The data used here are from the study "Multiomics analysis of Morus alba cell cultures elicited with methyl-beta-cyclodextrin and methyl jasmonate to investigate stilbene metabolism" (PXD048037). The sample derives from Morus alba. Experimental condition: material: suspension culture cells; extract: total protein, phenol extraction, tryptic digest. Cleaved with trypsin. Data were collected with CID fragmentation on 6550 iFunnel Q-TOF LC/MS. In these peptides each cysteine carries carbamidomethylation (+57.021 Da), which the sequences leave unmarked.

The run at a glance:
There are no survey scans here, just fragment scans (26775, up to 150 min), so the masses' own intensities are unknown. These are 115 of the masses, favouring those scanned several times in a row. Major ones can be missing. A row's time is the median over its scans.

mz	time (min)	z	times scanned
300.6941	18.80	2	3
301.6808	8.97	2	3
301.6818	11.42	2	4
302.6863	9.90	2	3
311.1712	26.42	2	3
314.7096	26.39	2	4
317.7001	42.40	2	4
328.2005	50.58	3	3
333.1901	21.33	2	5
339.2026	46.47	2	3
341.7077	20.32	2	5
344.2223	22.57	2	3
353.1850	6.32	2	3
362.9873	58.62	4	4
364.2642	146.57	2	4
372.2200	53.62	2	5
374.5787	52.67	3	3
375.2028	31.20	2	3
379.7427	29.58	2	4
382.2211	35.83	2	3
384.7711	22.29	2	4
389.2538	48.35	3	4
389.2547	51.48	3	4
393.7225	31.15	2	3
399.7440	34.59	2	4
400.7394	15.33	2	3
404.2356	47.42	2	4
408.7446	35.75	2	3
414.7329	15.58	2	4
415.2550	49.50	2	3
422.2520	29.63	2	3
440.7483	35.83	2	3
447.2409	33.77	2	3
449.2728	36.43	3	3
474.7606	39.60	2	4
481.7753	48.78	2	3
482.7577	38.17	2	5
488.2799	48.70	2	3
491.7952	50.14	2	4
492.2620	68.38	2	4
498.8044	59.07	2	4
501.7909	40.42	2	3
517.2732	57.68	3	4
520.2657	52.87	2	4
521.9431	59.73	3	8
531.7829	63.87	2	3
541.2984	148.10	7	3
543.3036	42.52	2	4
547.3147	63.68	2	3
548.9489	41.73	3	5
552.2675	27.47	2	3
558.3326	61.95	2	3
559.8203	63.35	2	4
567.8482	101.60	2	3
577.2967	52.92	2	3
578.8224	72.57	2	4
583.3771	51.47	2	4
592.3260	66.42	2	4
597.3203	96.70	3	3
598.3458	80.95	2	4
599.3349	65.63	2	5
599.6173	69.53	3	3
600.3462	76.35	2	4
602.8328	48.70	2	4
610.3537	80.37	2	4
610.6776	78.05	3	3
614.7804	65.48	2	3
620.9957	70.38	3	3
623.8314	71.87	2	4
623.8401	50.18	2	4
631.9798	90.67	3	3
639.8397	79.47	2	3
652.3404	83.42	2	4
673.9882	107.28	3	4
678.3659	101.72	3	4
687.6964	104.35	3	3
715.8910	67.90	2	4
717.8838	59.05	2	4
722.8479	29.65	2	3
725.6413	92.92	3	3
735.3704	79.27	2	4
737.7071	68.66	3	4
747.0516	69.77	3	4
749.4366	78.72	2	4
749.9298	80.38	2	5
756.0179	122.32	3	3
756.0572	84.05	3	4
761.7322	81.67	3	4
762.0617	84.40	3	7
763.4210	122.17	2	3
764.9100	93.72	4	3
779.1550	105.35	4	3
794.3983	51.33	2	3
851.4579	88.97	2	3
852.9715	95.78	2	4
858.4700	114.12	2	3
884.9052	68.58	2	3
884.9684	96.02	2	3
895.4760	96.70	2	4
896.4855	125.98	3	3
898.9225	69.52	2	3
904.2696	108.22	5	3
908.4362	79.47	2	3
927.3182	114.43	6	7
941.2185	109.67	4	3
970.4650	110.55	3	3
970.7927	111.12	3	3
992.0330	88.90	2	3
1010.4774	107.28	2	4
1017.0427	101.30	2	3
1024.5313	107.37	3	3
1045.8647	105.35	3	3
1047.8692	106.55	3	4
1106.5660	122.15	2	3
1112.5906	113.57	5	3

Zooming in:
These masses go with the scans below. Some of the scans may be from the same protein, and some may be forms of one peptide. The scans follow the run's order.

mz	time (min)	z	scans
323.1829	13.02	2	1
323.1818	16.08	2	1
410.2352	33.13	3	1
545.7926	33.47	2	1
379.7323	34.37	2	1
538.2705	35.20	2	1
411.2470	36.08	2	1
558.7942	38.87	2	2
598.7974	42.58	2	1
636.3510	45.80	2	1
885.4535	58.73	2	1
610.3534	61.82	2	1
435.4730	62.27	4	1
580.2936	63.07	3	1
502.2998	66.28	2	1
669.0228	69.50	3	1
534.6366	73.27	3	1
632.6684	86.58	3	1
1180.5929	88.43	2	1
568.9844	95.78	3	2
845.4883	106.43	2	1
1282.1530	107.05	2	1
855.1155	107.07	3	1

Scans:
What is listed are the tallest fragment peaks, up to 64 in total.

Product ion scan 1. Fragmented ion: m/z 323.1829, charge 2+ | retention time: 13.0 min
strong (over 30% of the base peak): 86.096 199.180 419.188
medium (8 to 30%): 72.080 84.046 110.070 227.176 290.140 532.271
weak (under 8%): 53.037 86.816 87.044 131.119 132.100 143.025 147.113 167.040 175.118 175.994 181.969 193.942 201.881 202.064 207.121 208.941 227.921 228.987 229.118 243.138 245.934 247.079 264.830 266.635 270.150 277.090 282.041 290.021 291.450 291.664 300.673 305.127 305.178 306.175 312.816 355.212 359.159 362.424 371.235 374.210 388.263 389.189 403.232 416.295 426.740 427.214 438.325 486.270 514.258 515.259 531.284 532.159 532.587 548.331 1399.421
Annotated peaks: none made
Proposed sequence: none found

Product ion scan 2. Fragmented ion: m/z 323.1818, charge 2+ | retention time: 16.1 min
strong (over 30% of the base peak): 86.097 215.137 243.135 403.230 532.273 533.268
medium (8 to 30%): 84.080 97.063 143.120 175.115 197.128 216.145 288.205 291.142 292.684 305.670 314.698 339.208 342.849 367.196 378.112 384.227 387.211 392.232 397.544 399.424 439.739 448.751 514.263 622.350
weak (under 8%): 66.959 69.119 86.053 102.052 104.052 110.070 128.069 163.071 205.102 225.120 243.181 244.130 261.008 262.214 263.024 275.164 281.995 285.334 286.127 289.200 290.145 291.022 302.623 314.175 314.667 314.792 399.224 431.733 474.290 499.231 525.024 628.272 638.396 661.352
Annotated peaks: none made
Proposed sequence: no confident match

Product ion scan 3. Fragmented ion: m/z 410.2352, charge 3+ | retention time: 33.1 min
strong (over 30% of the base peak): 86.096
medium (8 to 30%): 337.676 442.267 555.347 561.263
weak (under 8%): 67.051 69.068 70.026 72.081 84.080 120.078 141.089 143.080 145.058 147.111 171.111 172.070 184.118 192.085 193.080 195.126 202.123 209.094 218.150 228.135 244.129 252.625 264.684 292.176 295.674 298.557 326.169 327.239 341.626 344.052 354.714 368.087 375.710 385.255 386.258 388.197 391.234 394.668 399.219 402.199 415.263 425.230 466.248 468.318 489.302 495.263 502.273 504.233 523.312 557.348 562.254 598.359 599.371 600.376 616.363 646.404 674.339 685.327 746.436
Annotated peaks:
mz,ion
86.10,imm(L/I)
561.26,y6
555.35,b5
337.68,y7²⁺
442.27,b4
674.34,y7
252.63,y5²⁺
504.23,y5
147.11,y1
218.15,y2
84.08,imm(K-NH3)
354.71,b7-NH3²⁺
172.07,internal GN
327.24,internal KVV
244.13,b2
72.08,imm(V)
171.11,internal LG
326.17,b3-NH3
Proposed sequence: DKVVILGDGNAK
P(correct): 99%
Protein: NmrA-like domain-containing protein (L484_018564, W9QRT5, Morus notabilis)

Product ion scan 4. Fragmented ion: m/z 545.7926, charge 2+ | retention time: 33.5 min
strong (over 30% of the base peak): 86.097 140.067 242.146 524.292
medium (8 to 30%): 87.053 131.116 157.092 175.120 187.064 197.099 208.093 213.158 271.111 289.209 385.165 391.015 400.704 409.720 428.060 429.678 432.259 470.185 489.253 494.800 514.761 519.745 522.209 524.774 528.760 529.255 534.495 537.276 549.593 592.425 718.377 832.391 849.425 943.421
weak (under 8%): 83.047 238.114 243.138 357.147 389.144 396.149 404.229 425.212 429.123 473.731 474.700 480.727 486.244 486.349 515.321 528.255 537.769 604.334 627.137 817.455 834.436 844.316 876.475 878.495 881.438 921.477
Annotated peaks:
mz,ion
242.15,b2
86.10,imm(L/I)
175.12,y1
849.43,y7
537.28,prec-NH3²⁺
718.38,y6
489.25,y8²⁺
432.26,y4
832.39,y7-NH3
425.21,y7²⁺
480.73,y8-NH3²⁺
Proposed sequence: LQMK(+43.01)DVASR
P(correct): 80%
Protein: Chaperone protein (L484_004713, W9RSC3, Morus notabilis), if the peptide is right

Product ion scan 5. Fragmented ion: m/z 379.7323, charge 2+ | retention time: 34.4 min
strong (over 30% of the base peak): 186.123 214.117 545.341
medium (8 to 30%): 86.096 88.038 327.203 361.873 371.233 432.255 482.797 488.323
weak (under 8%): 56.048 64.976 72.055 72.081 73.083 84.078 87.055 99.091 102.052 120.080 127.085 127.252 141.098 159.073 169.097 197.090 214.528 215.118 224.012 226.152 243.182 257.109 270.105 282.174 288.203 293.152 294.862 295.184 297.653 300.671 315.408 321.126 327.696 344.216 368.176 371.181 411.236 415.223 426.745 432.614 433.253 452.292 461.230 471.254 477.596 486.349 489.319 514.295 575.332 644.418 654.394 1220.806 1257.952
Annotated peaks:
mz,ion
186.12,a2
545.34,y5
214.12,b2
432.26,y4
86.10,imm(L/I)
327.20,b3
87.06,a1
288.20,y2
72.08,imm(V)
197.09,b2-NH3
471.25,b5
Proposed sequence: NVIGSLR
P(correct): 80%
Protein: 14-3-3e protein (A0A0G2SJA8, Morus alba), if the peptide is right

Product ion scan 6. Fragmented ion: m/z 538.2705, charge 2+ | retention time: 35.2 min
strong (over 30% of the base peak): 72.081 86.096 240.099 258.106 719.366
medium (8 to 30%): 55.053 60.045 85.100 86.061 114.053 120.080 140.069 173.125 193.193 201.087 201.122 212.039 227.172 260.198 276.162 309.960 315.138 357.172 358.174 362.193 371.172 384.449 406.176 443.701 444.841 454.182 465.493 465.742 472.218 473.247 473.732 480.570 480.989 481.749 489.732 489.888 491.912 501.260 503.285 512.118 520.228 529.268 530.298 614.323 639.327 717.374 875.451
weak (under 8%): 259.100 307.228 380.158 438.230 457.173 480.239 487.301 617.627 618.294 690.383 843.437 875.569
Annotated peaks:
mz,ion
719.37,y6
72.08,imm(V)
240.10,b3-H2O
258.11,b3
86.10,imm(L/I)
201.09,b2
529.27,prec-H2O²⁺
503.29,y4
276.16,y2
357.17,b4
60.05,imm(S)
114.05,b1
86.06,a1
481.75,y9²⁺
875.45,y8
614.32,y5-H2O
438.23,y8²⁺
Proposed sequence: (+42.01)-ASGVSENLTR
P(correct): 98%
Protein: 14-3-3e protein (A0A0G2SJA8, Morus alba)

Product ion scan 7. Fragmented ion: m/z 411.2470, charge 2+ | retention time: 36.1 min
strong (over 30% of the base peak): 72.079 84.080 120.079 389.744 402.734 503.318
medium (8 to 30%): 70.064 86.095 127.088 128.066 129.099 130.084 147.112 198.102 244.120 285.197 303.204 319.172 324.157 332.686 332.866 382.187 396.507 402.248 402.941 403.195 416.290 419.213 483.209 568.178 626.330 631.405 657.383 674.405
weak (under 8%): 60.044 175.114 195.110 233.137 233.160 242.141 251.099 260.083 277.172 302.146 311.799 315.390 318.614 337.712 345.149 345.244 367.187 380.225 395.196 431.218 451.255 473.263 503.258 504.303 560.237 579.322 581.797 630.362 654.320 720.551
Annotated peaks:
mz,ion
503.32,y5
402.73,prec-NH3²⁺
120.08,imm(F)
72.08,imm(V)
84.08,imm(K-NH3)
86.10,imm(L/I)
319.17,b2
147.11,y1
130.08,y1-NH3
402.25,prec-H2O²⁺
416.29,y4
657.38,b6-H2O
303.20,y3
302.15,b2-NH3
337.71,y6²⁺
60.04,imm(S)
Proposed sequence: FK(+43.01)SLGVK
P(correct): 90%
Protein: NmrA-like domain-containing protein (L484_018564, W9QRT5, Morus notabilis)

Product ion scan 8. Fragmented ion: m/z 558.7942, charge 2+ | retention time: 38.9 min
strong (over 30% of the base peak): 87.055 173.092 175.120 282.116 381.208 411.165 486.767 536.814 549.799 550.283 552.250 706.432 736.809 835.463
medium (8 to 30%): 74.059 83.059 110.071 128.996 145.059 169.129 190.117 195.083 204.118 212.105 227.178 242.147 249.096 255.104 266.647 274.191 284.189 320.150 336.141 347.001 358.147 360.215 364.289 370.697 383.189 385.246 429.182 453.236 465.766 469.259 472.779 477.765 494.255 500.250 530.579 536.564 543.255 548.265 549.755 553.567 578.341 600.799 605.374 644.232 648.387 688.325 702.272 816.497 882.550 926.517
Annotated peaks:
mz,ion
486.77,y8²⁺
835.46,y7
282.12,b3
411.17,b4
175.12,y1
550.28,prec-NH3²⁺
706.43,y6
549.80,prec-H2O²⁺
605.37,y5
74.06,imm(T)
145.06,b2
110.07,imm(H)
274.19,y2
477.77,y8-H2O²⁺
Proposed sequence: SGHETFALVR
P(correct): 99%
Protein: NmrA-like domain-containing protein (L484_018564, W9QRT5, Morus notabilis)

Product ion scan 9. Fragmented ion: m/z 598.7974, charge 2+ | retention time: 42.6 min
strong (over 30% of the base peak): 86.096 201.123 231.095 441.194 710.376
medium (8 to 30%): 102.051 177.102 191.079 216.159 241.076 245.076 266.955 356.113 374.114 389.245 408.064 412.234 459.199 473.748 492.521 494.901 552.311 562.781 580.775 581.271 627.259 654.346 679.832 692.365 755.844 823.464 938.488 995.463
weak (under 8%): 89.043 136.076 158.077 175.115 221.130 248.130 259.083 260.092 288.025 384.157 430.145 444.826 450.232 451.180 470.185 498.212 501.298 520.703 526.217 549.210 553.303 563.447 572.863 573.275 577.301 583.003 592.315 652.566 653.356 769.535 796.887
Annotated peaks:
mz,ion
710.38,y6
86.10,imm(L/I)
231.10,a2
241.08,b2-H2O
938.49,y8
552.31,y4
374.11,b3
627.26,b6-H2O
823.46,y7
692.37,y6-H2O
245.08,internal ED
389.25,y3
412.23,y7²⁺
653.36,y5
526.22,b5-H2O
175.12,y1
136.08,imm(Y)
Proposed sequence: EEDIGTYTIR
P(correct): 99%
Protein: NmrA-like domain-containing protein (L484_018564, W9QRT5, Morus notabilis)

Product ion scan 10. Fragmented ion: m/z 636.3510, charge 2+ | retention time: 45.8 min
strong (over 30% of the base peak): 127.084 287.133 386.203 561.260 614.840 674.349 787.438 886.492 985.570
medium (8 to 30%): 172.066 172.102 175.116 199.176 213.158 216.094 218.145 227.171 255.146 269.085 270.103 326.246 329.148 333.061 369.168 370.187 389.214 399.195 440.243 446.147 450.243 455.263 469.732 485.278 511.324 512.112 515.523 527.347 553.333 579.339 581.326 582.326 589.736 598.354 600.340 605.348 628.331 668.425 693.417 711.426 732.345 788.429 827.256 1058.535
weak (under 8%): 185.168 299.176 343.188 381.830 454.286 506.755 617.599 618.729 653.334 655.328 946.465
Relative to scan 3, the neutral mass is about 43.00 Da heavier. Shared peaks include that scan's y6 and y7. Shifted by that mass: that scan's b2 to 287.13, b4 to 485.28, b5 to 598.35.
Annotated peaks:
mz,ion
386.20,b3
287.13,b2
886.49,y9
561.26,y6
985.57,y10
787.44,y8
674.35,y7
270.10,b2-NH3
598.35,b5
711.43,b6
213.16,internal VI
581.33,b5-NH3
389.21,y4
485.28,b4
326.25,internal VIL
693.42,b6-H2O
Proposed sequence: DK(+43.01)VVILGDGNAK
P(correct): 90%
Protein: NmrA-like domain-containing protein (L484_018564, W9QRT5, Morus notabilis)

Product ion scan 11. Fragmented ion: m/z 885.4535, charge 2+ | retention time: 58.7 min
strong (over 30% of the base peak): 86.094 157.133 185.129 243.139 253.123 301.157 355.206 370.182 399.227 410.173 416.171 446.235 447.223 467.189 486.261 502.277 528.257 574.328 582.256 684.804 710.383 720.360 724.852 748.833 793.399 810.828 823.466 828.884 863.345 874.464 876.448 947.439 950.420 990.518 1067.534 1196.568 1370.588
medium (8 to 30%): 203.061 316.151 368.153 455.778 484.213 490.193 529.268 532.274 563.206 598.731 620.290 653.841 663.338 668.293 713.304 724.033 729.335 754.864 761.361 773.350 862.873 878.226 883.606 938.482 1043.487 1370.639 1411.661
Against scan 9, this peptide measures about 573.31 Da heavier. Shared peaks include scan 9's y6, y7 and y8. Moved by the same mass: scan 9's b3 to 947.44 (b8 here).
Annotated peaks:
mz,ion
793.40,y13²⁺
1196.57,y10
157.13,a2
823.47,y7
1067.53,y9
876.45,prec-H2O²⁺
446.24,b4
574.33,b5
86.09,imm(L/I)
947.44,b8
185.13,b2
710.38,y6
653.84,y11-H2O²⁺
938.48,y8
1043.49,b9-NH3
Proposed sequence: AIFNKEEDIGTYTIR
P(correct): 99%
Protein: NmrA-like domain-containing protein (L484_018564, W9QRT5, Morus notabilis)

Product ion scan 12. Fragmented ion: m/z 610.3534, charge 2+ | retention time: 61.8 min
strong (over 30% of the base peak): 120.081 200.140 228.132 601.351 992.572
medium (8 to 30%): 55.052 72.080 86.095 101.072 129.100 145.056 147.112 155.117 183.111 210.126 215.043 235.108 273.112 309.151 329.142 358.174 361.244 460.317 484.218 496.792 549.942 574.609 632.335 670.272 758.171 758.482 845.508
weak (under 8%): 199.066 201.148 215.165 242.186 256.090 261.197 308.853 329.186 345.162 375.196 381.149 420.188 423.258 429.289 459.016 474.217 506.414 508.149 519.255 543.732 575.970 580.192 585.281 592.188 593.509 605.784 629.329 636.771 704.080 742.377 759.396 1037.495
Annotated peaks:
mz,ion
601.35,prec-H2O²⁺
200.14,a2
120.08,imm(F)
228.13,b2
992.57,y9
361.24,y3
72.08,imm(V)
210.13,b2-H2O
496.79,y9²⁺
845.51,y8
758.48,y7
86.10,imm(L/I)
101.07,a1
235.11,internal FS
358.17,b3-NH3
460.32,y4
147.11,y1
519.26,b5
242.19,y2-H2O
423.26,y8²⁺
420.19,internal FSGQ
375.20,b3
742.38,b7-H2O
Proposed sequence: QVFSGQIVTLK
P(correct): 99%
Protein: 4-hydroxy-4-methyl-2-oxoglutarate aldolase (L484_015139, W9SHH1, Morus notabilis)

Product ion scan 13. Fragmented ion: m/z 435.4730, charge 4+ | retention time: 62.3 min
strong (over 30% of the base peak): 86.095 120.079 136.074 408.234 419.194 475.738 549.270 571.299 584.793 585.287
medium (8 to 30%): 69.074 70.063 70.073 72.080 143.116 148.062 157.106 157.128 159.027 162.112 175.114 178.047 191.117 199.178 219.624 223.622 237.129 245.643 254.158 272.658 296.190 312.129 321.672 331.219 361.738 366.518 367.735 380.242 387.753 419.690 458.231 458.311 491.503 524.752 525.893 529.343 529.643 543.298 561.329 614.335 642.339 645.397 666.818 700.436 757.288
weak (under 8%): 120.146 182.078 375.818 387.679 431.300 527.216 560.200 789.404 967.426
Annotated peaks:
mz,ion
86.10,imm(L/I)
120.08,imm(F)
549.27,y8²⁺
408.23,b4
136.07,imm(Y)
475.74,y7²⁺
571.30,b5
584.79,y9²⁺
419.19,y6²⁺
331.22,y2
642.34,b6
70.06,imm(P)
254.16,b2
157.11,y1-H2O
380.24,a4
321.67,b6²⁺
366.52,y8³⁺
789.40,b7
Proposed sequence: RPPGYAFLEFDDRR
P(correct): 99%
Protein: Serine/arginine-rich splicing factor 7 (L484_027802, W9RD44, Morus notabilis)

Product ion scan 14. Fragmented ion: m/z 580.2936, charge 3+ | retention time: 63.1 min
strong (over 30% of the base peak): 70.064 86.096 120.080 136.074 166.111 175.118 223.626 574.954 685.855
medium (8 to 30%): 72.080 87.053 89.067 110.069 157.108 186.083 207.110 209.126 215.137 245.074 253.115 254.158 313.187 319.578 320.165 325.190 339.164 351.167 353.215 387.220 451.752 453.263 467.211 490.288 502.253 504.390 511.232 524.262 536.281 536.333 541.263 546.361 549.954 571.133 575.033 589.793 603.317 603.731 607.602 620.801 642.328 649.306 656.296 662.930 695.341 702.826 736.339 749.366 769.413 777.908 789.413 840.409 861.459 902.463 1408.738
Same neutral mass as scan 13, in a different charge state. Recurring here: scan 13's b2, b6 and b7.
Annotated peaks:
mz,ion
86.10,imm(L/I)
175.12,y1
166.11,y2²⁺
70.06,imm(P)
223.63,y3²⁺
136.07,imm(Y)
120.08,imm(F)
254.16,b2
451.75,b8²⁺
157.11,y1-H2O
642.33,b6
789.41,b7
589.79,b10²⁺
902.46,b8
Proposed sequence: RPPGYAFLEFDDRR
P(correct): 99%
Protein: Serine/arginine-rich splicing factor 7 (L484_027802, W9RD44, Morus notabilis)

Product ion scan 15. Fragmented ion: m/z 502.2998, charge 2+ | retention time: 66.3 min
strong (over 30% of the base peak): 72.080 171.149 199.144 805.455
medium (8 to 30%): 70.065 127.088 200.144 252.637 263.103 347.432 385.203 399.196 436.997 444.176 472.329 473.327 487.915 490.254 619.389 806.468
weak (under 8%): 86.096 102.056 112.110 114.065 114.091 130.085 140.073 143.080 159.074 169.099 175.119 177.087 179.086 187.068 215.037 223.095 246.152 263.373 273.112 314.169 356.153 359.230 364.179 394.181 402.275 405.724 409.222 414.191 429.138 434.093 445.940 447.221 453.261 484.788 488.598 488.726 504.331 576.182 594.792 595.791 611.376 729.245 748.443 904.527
Annotated peaks:
mz,ion
171.15,a2
805.46,y7
199.14,b2
72.08,imm(V)
619.39,y5
385.20,b4
472.33,y4
904.53,y8
175.12,y1
102.06,imm(E)
86.10,imm(L/I)
246.15,y2
447.22,internal GEFL
748.44,y6
Proposed sequence: VVGEFLLAR
P(correct): 99%
Protein: Heme-binding-like protein (L484_023627, W9RGH7, Morus notabilis)

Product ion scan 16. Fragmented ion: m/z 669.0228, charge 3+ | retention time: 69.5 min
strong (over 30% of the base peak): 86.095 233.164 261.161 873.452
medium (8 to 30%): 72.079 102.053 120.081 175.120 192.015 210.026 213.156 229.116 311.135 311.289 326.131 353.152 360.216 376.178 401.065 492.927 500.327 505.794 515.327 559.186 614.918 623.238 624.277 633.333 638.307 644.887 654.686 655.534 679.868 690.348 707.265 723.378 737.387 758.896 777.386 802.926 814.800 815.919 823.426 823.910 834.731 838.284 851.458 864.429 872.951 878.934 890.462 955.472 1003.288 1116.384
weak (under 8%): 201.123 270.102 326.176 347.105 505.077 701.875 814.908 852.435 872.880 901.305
Annotated peaks:
mz,ion
86.10,imm(L/I)
233.16,a2
261.16,b2
873.45,y16²⁺ iso1
872.95,y16²⁺
175.12,y1
120.08,imm(F)
723.38,y13²⁺
823.43,y15²⁺
864.43,y16-NH3²⁺
679.87,y12²⁺
72.08,imm(V)
758.90,y14²⁺
814.91,y15-NH3²⁺
Proposed sequence: FIVEASAK(+43.01)SGHETFALVR
P(correct): 30%
Protein: NmrA-like domain-containing protein (L484_018564, W9QRT5, Morus notabilis), if the peptide is right

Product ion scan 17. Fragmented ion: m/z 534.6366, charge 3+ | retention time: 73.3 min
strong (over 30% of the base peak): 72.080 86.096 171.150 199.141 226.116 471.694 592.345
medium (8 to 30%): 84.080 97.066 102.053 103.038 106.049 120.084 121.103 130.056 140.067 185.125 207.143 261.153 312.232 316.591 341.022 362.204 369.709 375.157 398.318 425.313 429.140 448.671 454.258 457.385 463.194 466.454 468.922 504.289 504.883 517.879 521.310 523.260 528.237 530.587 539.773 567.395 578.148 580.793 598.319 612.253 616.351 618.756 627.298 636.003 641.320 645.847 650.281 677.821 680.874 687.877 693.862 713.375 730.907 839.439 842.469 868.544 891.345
Annotated peaks:
mz,ion
86.10,imm(L/I)
199.14,b2
72.08,imm(V)
171.15,a2
592.35,y5
521.31,y4
504.29,y4-NH3
580.79,y11-NH3²⁺
312.23,b3
645.85,y12²⁺
425.31,b4
693.86,y13-NH3²⁺
120.08,imm(F)
261.15,y2
Proposed sequence: VVILGDGNAK(+43.01)AIFNK
P(correct): 30%
Protein: NmrA-like domain-containing protein (L484_018564, W9QRT5, Morus notabilis), if the peptide is right

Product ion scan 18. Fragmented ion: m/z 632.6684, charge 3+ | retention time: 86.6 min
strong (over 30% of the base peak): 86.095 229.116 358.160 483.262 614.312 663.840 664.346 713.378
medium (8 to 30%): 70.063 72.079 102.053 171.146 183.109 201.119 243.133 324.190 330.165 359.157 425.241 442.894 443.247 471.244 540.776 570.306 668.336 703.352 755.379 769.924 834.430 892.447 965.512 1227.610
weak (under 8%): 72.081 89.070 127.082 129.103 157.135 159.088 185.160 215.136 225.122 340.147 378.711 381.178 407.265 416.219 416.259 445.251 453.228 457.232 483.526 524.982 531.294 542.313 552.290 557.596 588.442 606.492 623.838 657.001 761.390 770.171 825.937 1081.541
Annotated peaks:
mz,ion
358.16,b3
86.10,imm(L/I)
713.38,y12²⁺
664.35,y11²⁺ iso1
229.12,b2
663.84,y11²⁺
483.26,y8²⁺
614.31,y10²⁺
201.12,a2
471.24,b4
243.13,internal EI
540.78,y9²⁺
769.92,y13²⁺
834.43,y14²⁺
965.51,y8
755.38,y6
570.31,b5
70.06,imm(P)
668.34,y5
330.17,a3
443.25,a4
1227.61,y10
72.08,imm(V)
416.26,y3
340.15,b3-H2O
825.94,y14-NH3²⁺
531.29,y4
453.23,b4-H2O
225.12,internal EI-H2O
457.23,internal DEIV
Proposed sequence: LDEIVVFDPLSHDQLR
P(correct): 99%
Protein: Chaperone protein (L484_004713, W9RSC3, Morus notabilis)

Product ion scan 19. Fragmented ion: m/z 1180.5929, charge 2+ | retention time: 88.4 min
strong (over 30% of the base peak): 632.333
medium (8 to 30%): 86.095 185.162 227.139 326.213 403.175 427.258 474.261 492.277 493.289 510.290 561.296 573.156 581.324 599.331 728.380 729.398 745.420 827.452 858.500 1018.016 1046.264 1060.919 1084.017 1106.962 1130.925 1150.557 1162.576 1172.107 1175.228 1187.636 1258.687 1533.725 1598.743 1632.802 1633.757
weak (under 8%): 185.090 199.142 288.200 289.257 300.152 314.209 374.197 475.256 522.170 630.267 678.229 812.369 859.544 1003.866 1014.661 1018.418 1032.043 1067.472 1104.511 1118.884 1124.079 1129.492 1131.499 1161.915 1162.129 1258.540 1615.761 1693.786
Annotated peaks:
mz,ion
632.33,y6
561.30,y5
427.26,b4
728.38,b7
581.32,b6-H2O
510.29,b5-H2O
86.10,imm(L/I)
1533.73,y14
227.14,b2
1258.69,y12
326.21,b3
474.26,y4
745.42,y7
827.45,b8
858.50,y8
599.33,b6
1187.64,y11
1632.80,y15
1598.74,b15-NH3
199.14,a2
288.20,y2
1615.76,b15
314.21,internal LVT
300.15,internal AEV
1124.08,y21²⁺
Proposed sequence: (+42.01)-ALVTTAEVCDANSQLIASGELR
P(correct): 99%
Protein: 4-hydroxy-4-methyl-2-oxoglutarate aldolase (L484_015139, W9SHH1, Morus notabilis)

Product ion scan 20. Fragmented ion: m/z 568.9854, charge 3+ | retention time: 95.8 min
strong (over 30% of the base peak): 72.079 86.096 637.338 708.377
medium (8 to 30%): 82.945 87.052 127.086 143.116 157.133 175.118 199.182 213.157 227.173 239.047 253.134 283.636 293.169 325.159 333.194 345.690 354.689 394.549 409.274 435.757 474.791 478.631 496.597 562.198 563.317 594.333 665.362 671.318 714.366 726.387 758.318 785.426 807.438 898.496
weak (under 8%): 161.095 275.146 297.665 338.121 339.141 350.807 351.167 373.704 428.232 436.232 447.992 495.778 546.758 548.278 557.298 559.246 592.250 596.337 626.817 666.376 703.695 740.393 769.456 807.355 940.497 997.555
Annotated peaks:
mz,ion
86.10,imm(L/I)
708.38,y6
72.08,imm(V)
637.34,y5
199.18,a2
227.17,b2
785.43,b8
807.44,y7
354.69,y6²⁺
563.32,prec-NH3³⁺
714.37,b7
213.16,internal LV
898.50,b9
175.12,y1
997.56,b10
Proposed sequence: LIALDMGALVAGAK(+43.01)YR
P(correct): 40%
Protein: Chaperone protein (L484_004713, W9RSC3, Morus notabilis), if the peptide is right

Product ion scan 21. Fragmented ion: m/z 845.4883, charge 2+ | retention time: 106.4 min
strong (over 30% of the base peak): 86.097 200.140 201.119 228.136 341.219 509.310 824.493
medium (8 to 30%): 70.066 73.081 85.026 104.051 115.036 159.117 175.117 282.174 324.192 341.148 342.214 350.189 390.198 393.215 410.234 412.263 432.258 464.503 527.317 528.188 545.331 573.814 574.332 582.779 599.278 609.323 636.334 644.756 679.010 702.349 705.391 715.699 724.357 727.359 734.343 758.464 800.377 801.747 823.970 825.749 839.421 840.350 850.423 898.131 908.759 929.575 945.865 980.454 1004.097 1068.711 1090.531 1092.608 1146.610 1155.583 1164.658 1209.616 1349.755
Annotated peaks:
mz,ion
86.10,imm(L/I)
341.22,b3
228.14,b2
200.14,a2
509.31,b5-H2O
175.12,y1
1146.61,y10-NH3
758.46,y7
1349.76,y12
527.32,b5
432.26,y4
1092.61,y9
324.19,b3-NH3
545.33,y5
410.23,b4-H2O
573.81,y10-NH3²⁺
Proposed sequence: NLLSVAYK(+43.01)NVIGSLR
P(correct): 90%
Protein: 14-3-3e protein (A0A0G2SJA8, Morus alba)

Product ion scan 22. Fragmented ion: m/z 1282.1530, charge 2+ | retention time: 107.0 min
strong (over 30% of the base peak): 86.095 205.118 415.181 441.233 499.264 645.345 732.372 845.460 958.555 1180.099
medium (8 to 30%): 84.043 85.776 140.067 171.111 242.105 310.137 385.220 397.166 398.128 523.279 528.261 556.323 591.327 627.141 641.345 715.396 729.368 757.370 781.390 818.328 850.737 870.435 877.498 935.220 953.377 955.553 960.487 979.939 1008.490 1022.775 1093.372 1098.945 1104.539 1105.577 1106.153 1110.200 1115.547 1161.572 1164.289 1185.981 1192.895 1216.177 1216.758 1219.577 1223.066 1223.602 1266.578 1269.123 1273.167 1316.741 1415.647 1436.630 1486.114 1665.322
Annotated peaks:
mz,ion
732.37,y7
645.35,y6
86.10,imm(L/I)
441.23,internal PTEL
415.18,internal SPTE
1180.10,b21²⁺
958.56,y9
205.12,y2
845.46,y8
84.04,imm(E-H2O)
385.22,b3
1008.49,b18²⁺
870.44,b7
1219.58,b10
729.37,a6
757.37,b6
1273.17,prec-H2O²⁺
1104.54,b9
1223.60,b22²⁺
Proposed sequence: IRDGEWLYADTDGILISPTELSV
P(correct): 99%
Protein: 4-hydroxy-4-methyl-2-oxoglutarate aldolase (L484_015139, W9SHH1, Morus notabilis)

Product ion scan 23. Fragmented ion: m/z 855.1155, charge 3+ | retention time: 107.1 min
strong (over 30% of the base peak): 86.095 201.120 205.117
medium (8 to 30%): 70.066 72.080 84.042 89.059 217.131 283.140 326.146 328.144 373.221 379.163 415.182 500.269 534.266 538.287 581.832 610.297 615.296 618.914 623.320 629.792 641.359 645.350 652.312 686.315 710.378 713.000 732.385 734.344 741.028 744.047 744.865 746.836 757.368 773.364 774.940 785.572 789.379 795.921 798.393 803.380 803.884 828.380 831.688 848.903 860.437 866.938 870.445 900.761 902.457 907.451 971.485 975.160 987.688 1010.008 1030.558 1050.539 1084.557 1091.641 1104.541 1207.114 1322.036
Same neutral mass as scan 22, in a different charge state and at about the same time. The peaks in common include scan 22's b6, b7, b9, y2, y6 and y7.
Annotated peaks:
mz,ion
205.12,y2
86.10,imm(L/I)
746.84,b13²⁺
645.35,y6
870.45,b7
72.08,imm(V)
652.31,b11-NH3²⁺
732.39,y7
757.37,b6
803.88,b14²⁺ iso1
70.07,imm(P)
907.45,b16-H2O²⁺
803.38,b14²⁺
1104.54,b9
415.18,internal SPTE
610.30,b10²⁺
Proposed sequence: IRDGEWLYADTDGILISPTELSV
P(correct): 90%
Protein: 4-hydroxy-4-methyl-2-oxoglutarate aldolase (L484_015139, W9SHH1, Morus notabilis)

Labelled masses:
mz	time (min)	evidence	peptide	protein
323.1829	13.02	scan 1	unlabelled	-
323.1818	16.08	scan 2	unlabelled	-
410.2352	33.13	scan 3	DKVVILGDGNAK	NmrA-like domain-containing protein (W9QRT5)
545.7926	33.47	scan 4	LQMK(+43.01)DVASR (uncertain)	Chaperone protein (W9RSC3), if the peptide is right
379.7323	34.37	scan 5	NVIGSLR (uncertain)	14-3-3e protein (A0A0G2SJA8), if the peptide is right
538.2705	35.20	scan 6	(+42.01)-ASGVSENLTR	14-3-3e protein (A0A0G2SJA8)
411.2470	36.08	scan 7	FK(+43.01)SLGVK	NmrA-like domain-containing protein (W9QRT5)
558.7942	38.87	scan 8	SGHETFALVR	NmrA-like domain-containing protein (W9QRT5)
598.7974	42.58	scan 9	EEDIGTYTIR	NmrA-like domain-containing protein (W9QRT5)
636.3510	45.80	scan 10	DK(+43.01)VVILGDGNAK	NmrA-like domain-containing protein (W9QRT5)
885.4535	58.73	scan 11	AIFNKEEDIGTYTIR	NmrA-like domain-containing protein (W9QRT5)
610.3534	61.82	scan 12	QVFSGQIVTLK	4-hydroxy-4-methyl-2-oxoglutarate aldolase (W9SHH1)
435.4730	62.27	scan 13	RPPGYAFLEFDDRR	Serine/arginine-rich splicing factor 7 (W9RD44)
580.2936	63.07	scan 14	RPPGYAFLEFDDRR	Serine/arginine-rich splicing factor 7 (W9RD44)
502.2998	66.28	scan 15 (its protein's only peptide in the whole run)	VVGEFLLAR	Heme-binding-like protein (W9RGH7) (rests on one peptide)
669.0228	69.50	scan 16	FIVEASAK(+43.01)SGHETFALVR (only a guess)	NmrA-like domain-containing protein (W9QRT5), if the peptide is right
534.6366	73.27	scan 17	VVILGDGNAK(+43.01)AIFNK (only a guess)	NmrA-like domain-containing protein (W9QRT5), if the peptide is right
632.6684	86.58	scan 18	LDEIVVFDPLSHDQLR	Chaperone protein (W9RSC3)
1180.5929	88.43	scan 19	(+42.01)-ALVTTAEVCDANSQLIASGELR	4-hydroxy-4-methyl-2-oxoglutarate aldolase (W9SHH1)
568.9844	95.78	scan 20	LIALDMGALVAGAK(+43.01)YR (only a guess)	Chaperone protein (W9RSC3), if the peptide is right
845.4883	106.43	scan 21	NLLSVAYK(+43.01)NVIGSLR	14-3-3e protein (A0A0G2SJA8)
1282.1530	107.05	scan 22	IRDGEWLYADTDGILISPTELSV	4-hydroxy-4-methyl-2-oxoglutarate aldolase (W9SHH1)
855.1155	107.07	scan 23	IRDGEWLYADTDGILISPTELSV	4-hydroxy-4-methyl-2-oxoglutarate aldolase (W9SHH1)

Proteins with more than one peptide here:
- Scans 3, 7, 8, 9, 10 and 11: 5 peptides of NmrA-like domain-containing protein (L484_018564, W9QRT5, Morus notabilis). These scans cover residues 129-138, 154-160 and 276-302 of its 410 residues. Scans 16 and 17 may belong here too.
- Scans 6 and 21: 2 peptides of 14-3-3e protein (A0A0G2SJA8, Morus alba). These scans cover residues 2-11 and 58-72 of its 263 residues. Scan 5 may belong here too.
- Scans 12, 19, 22 and 23: 3 peptides of 4-hydroxy-4-methyl-2-oxoglutarate aldolase (L484_015139, W9SHH1, Morus notabilis). These scans cover residues 2-23, 36-46 and 144-166 of its 166 residues.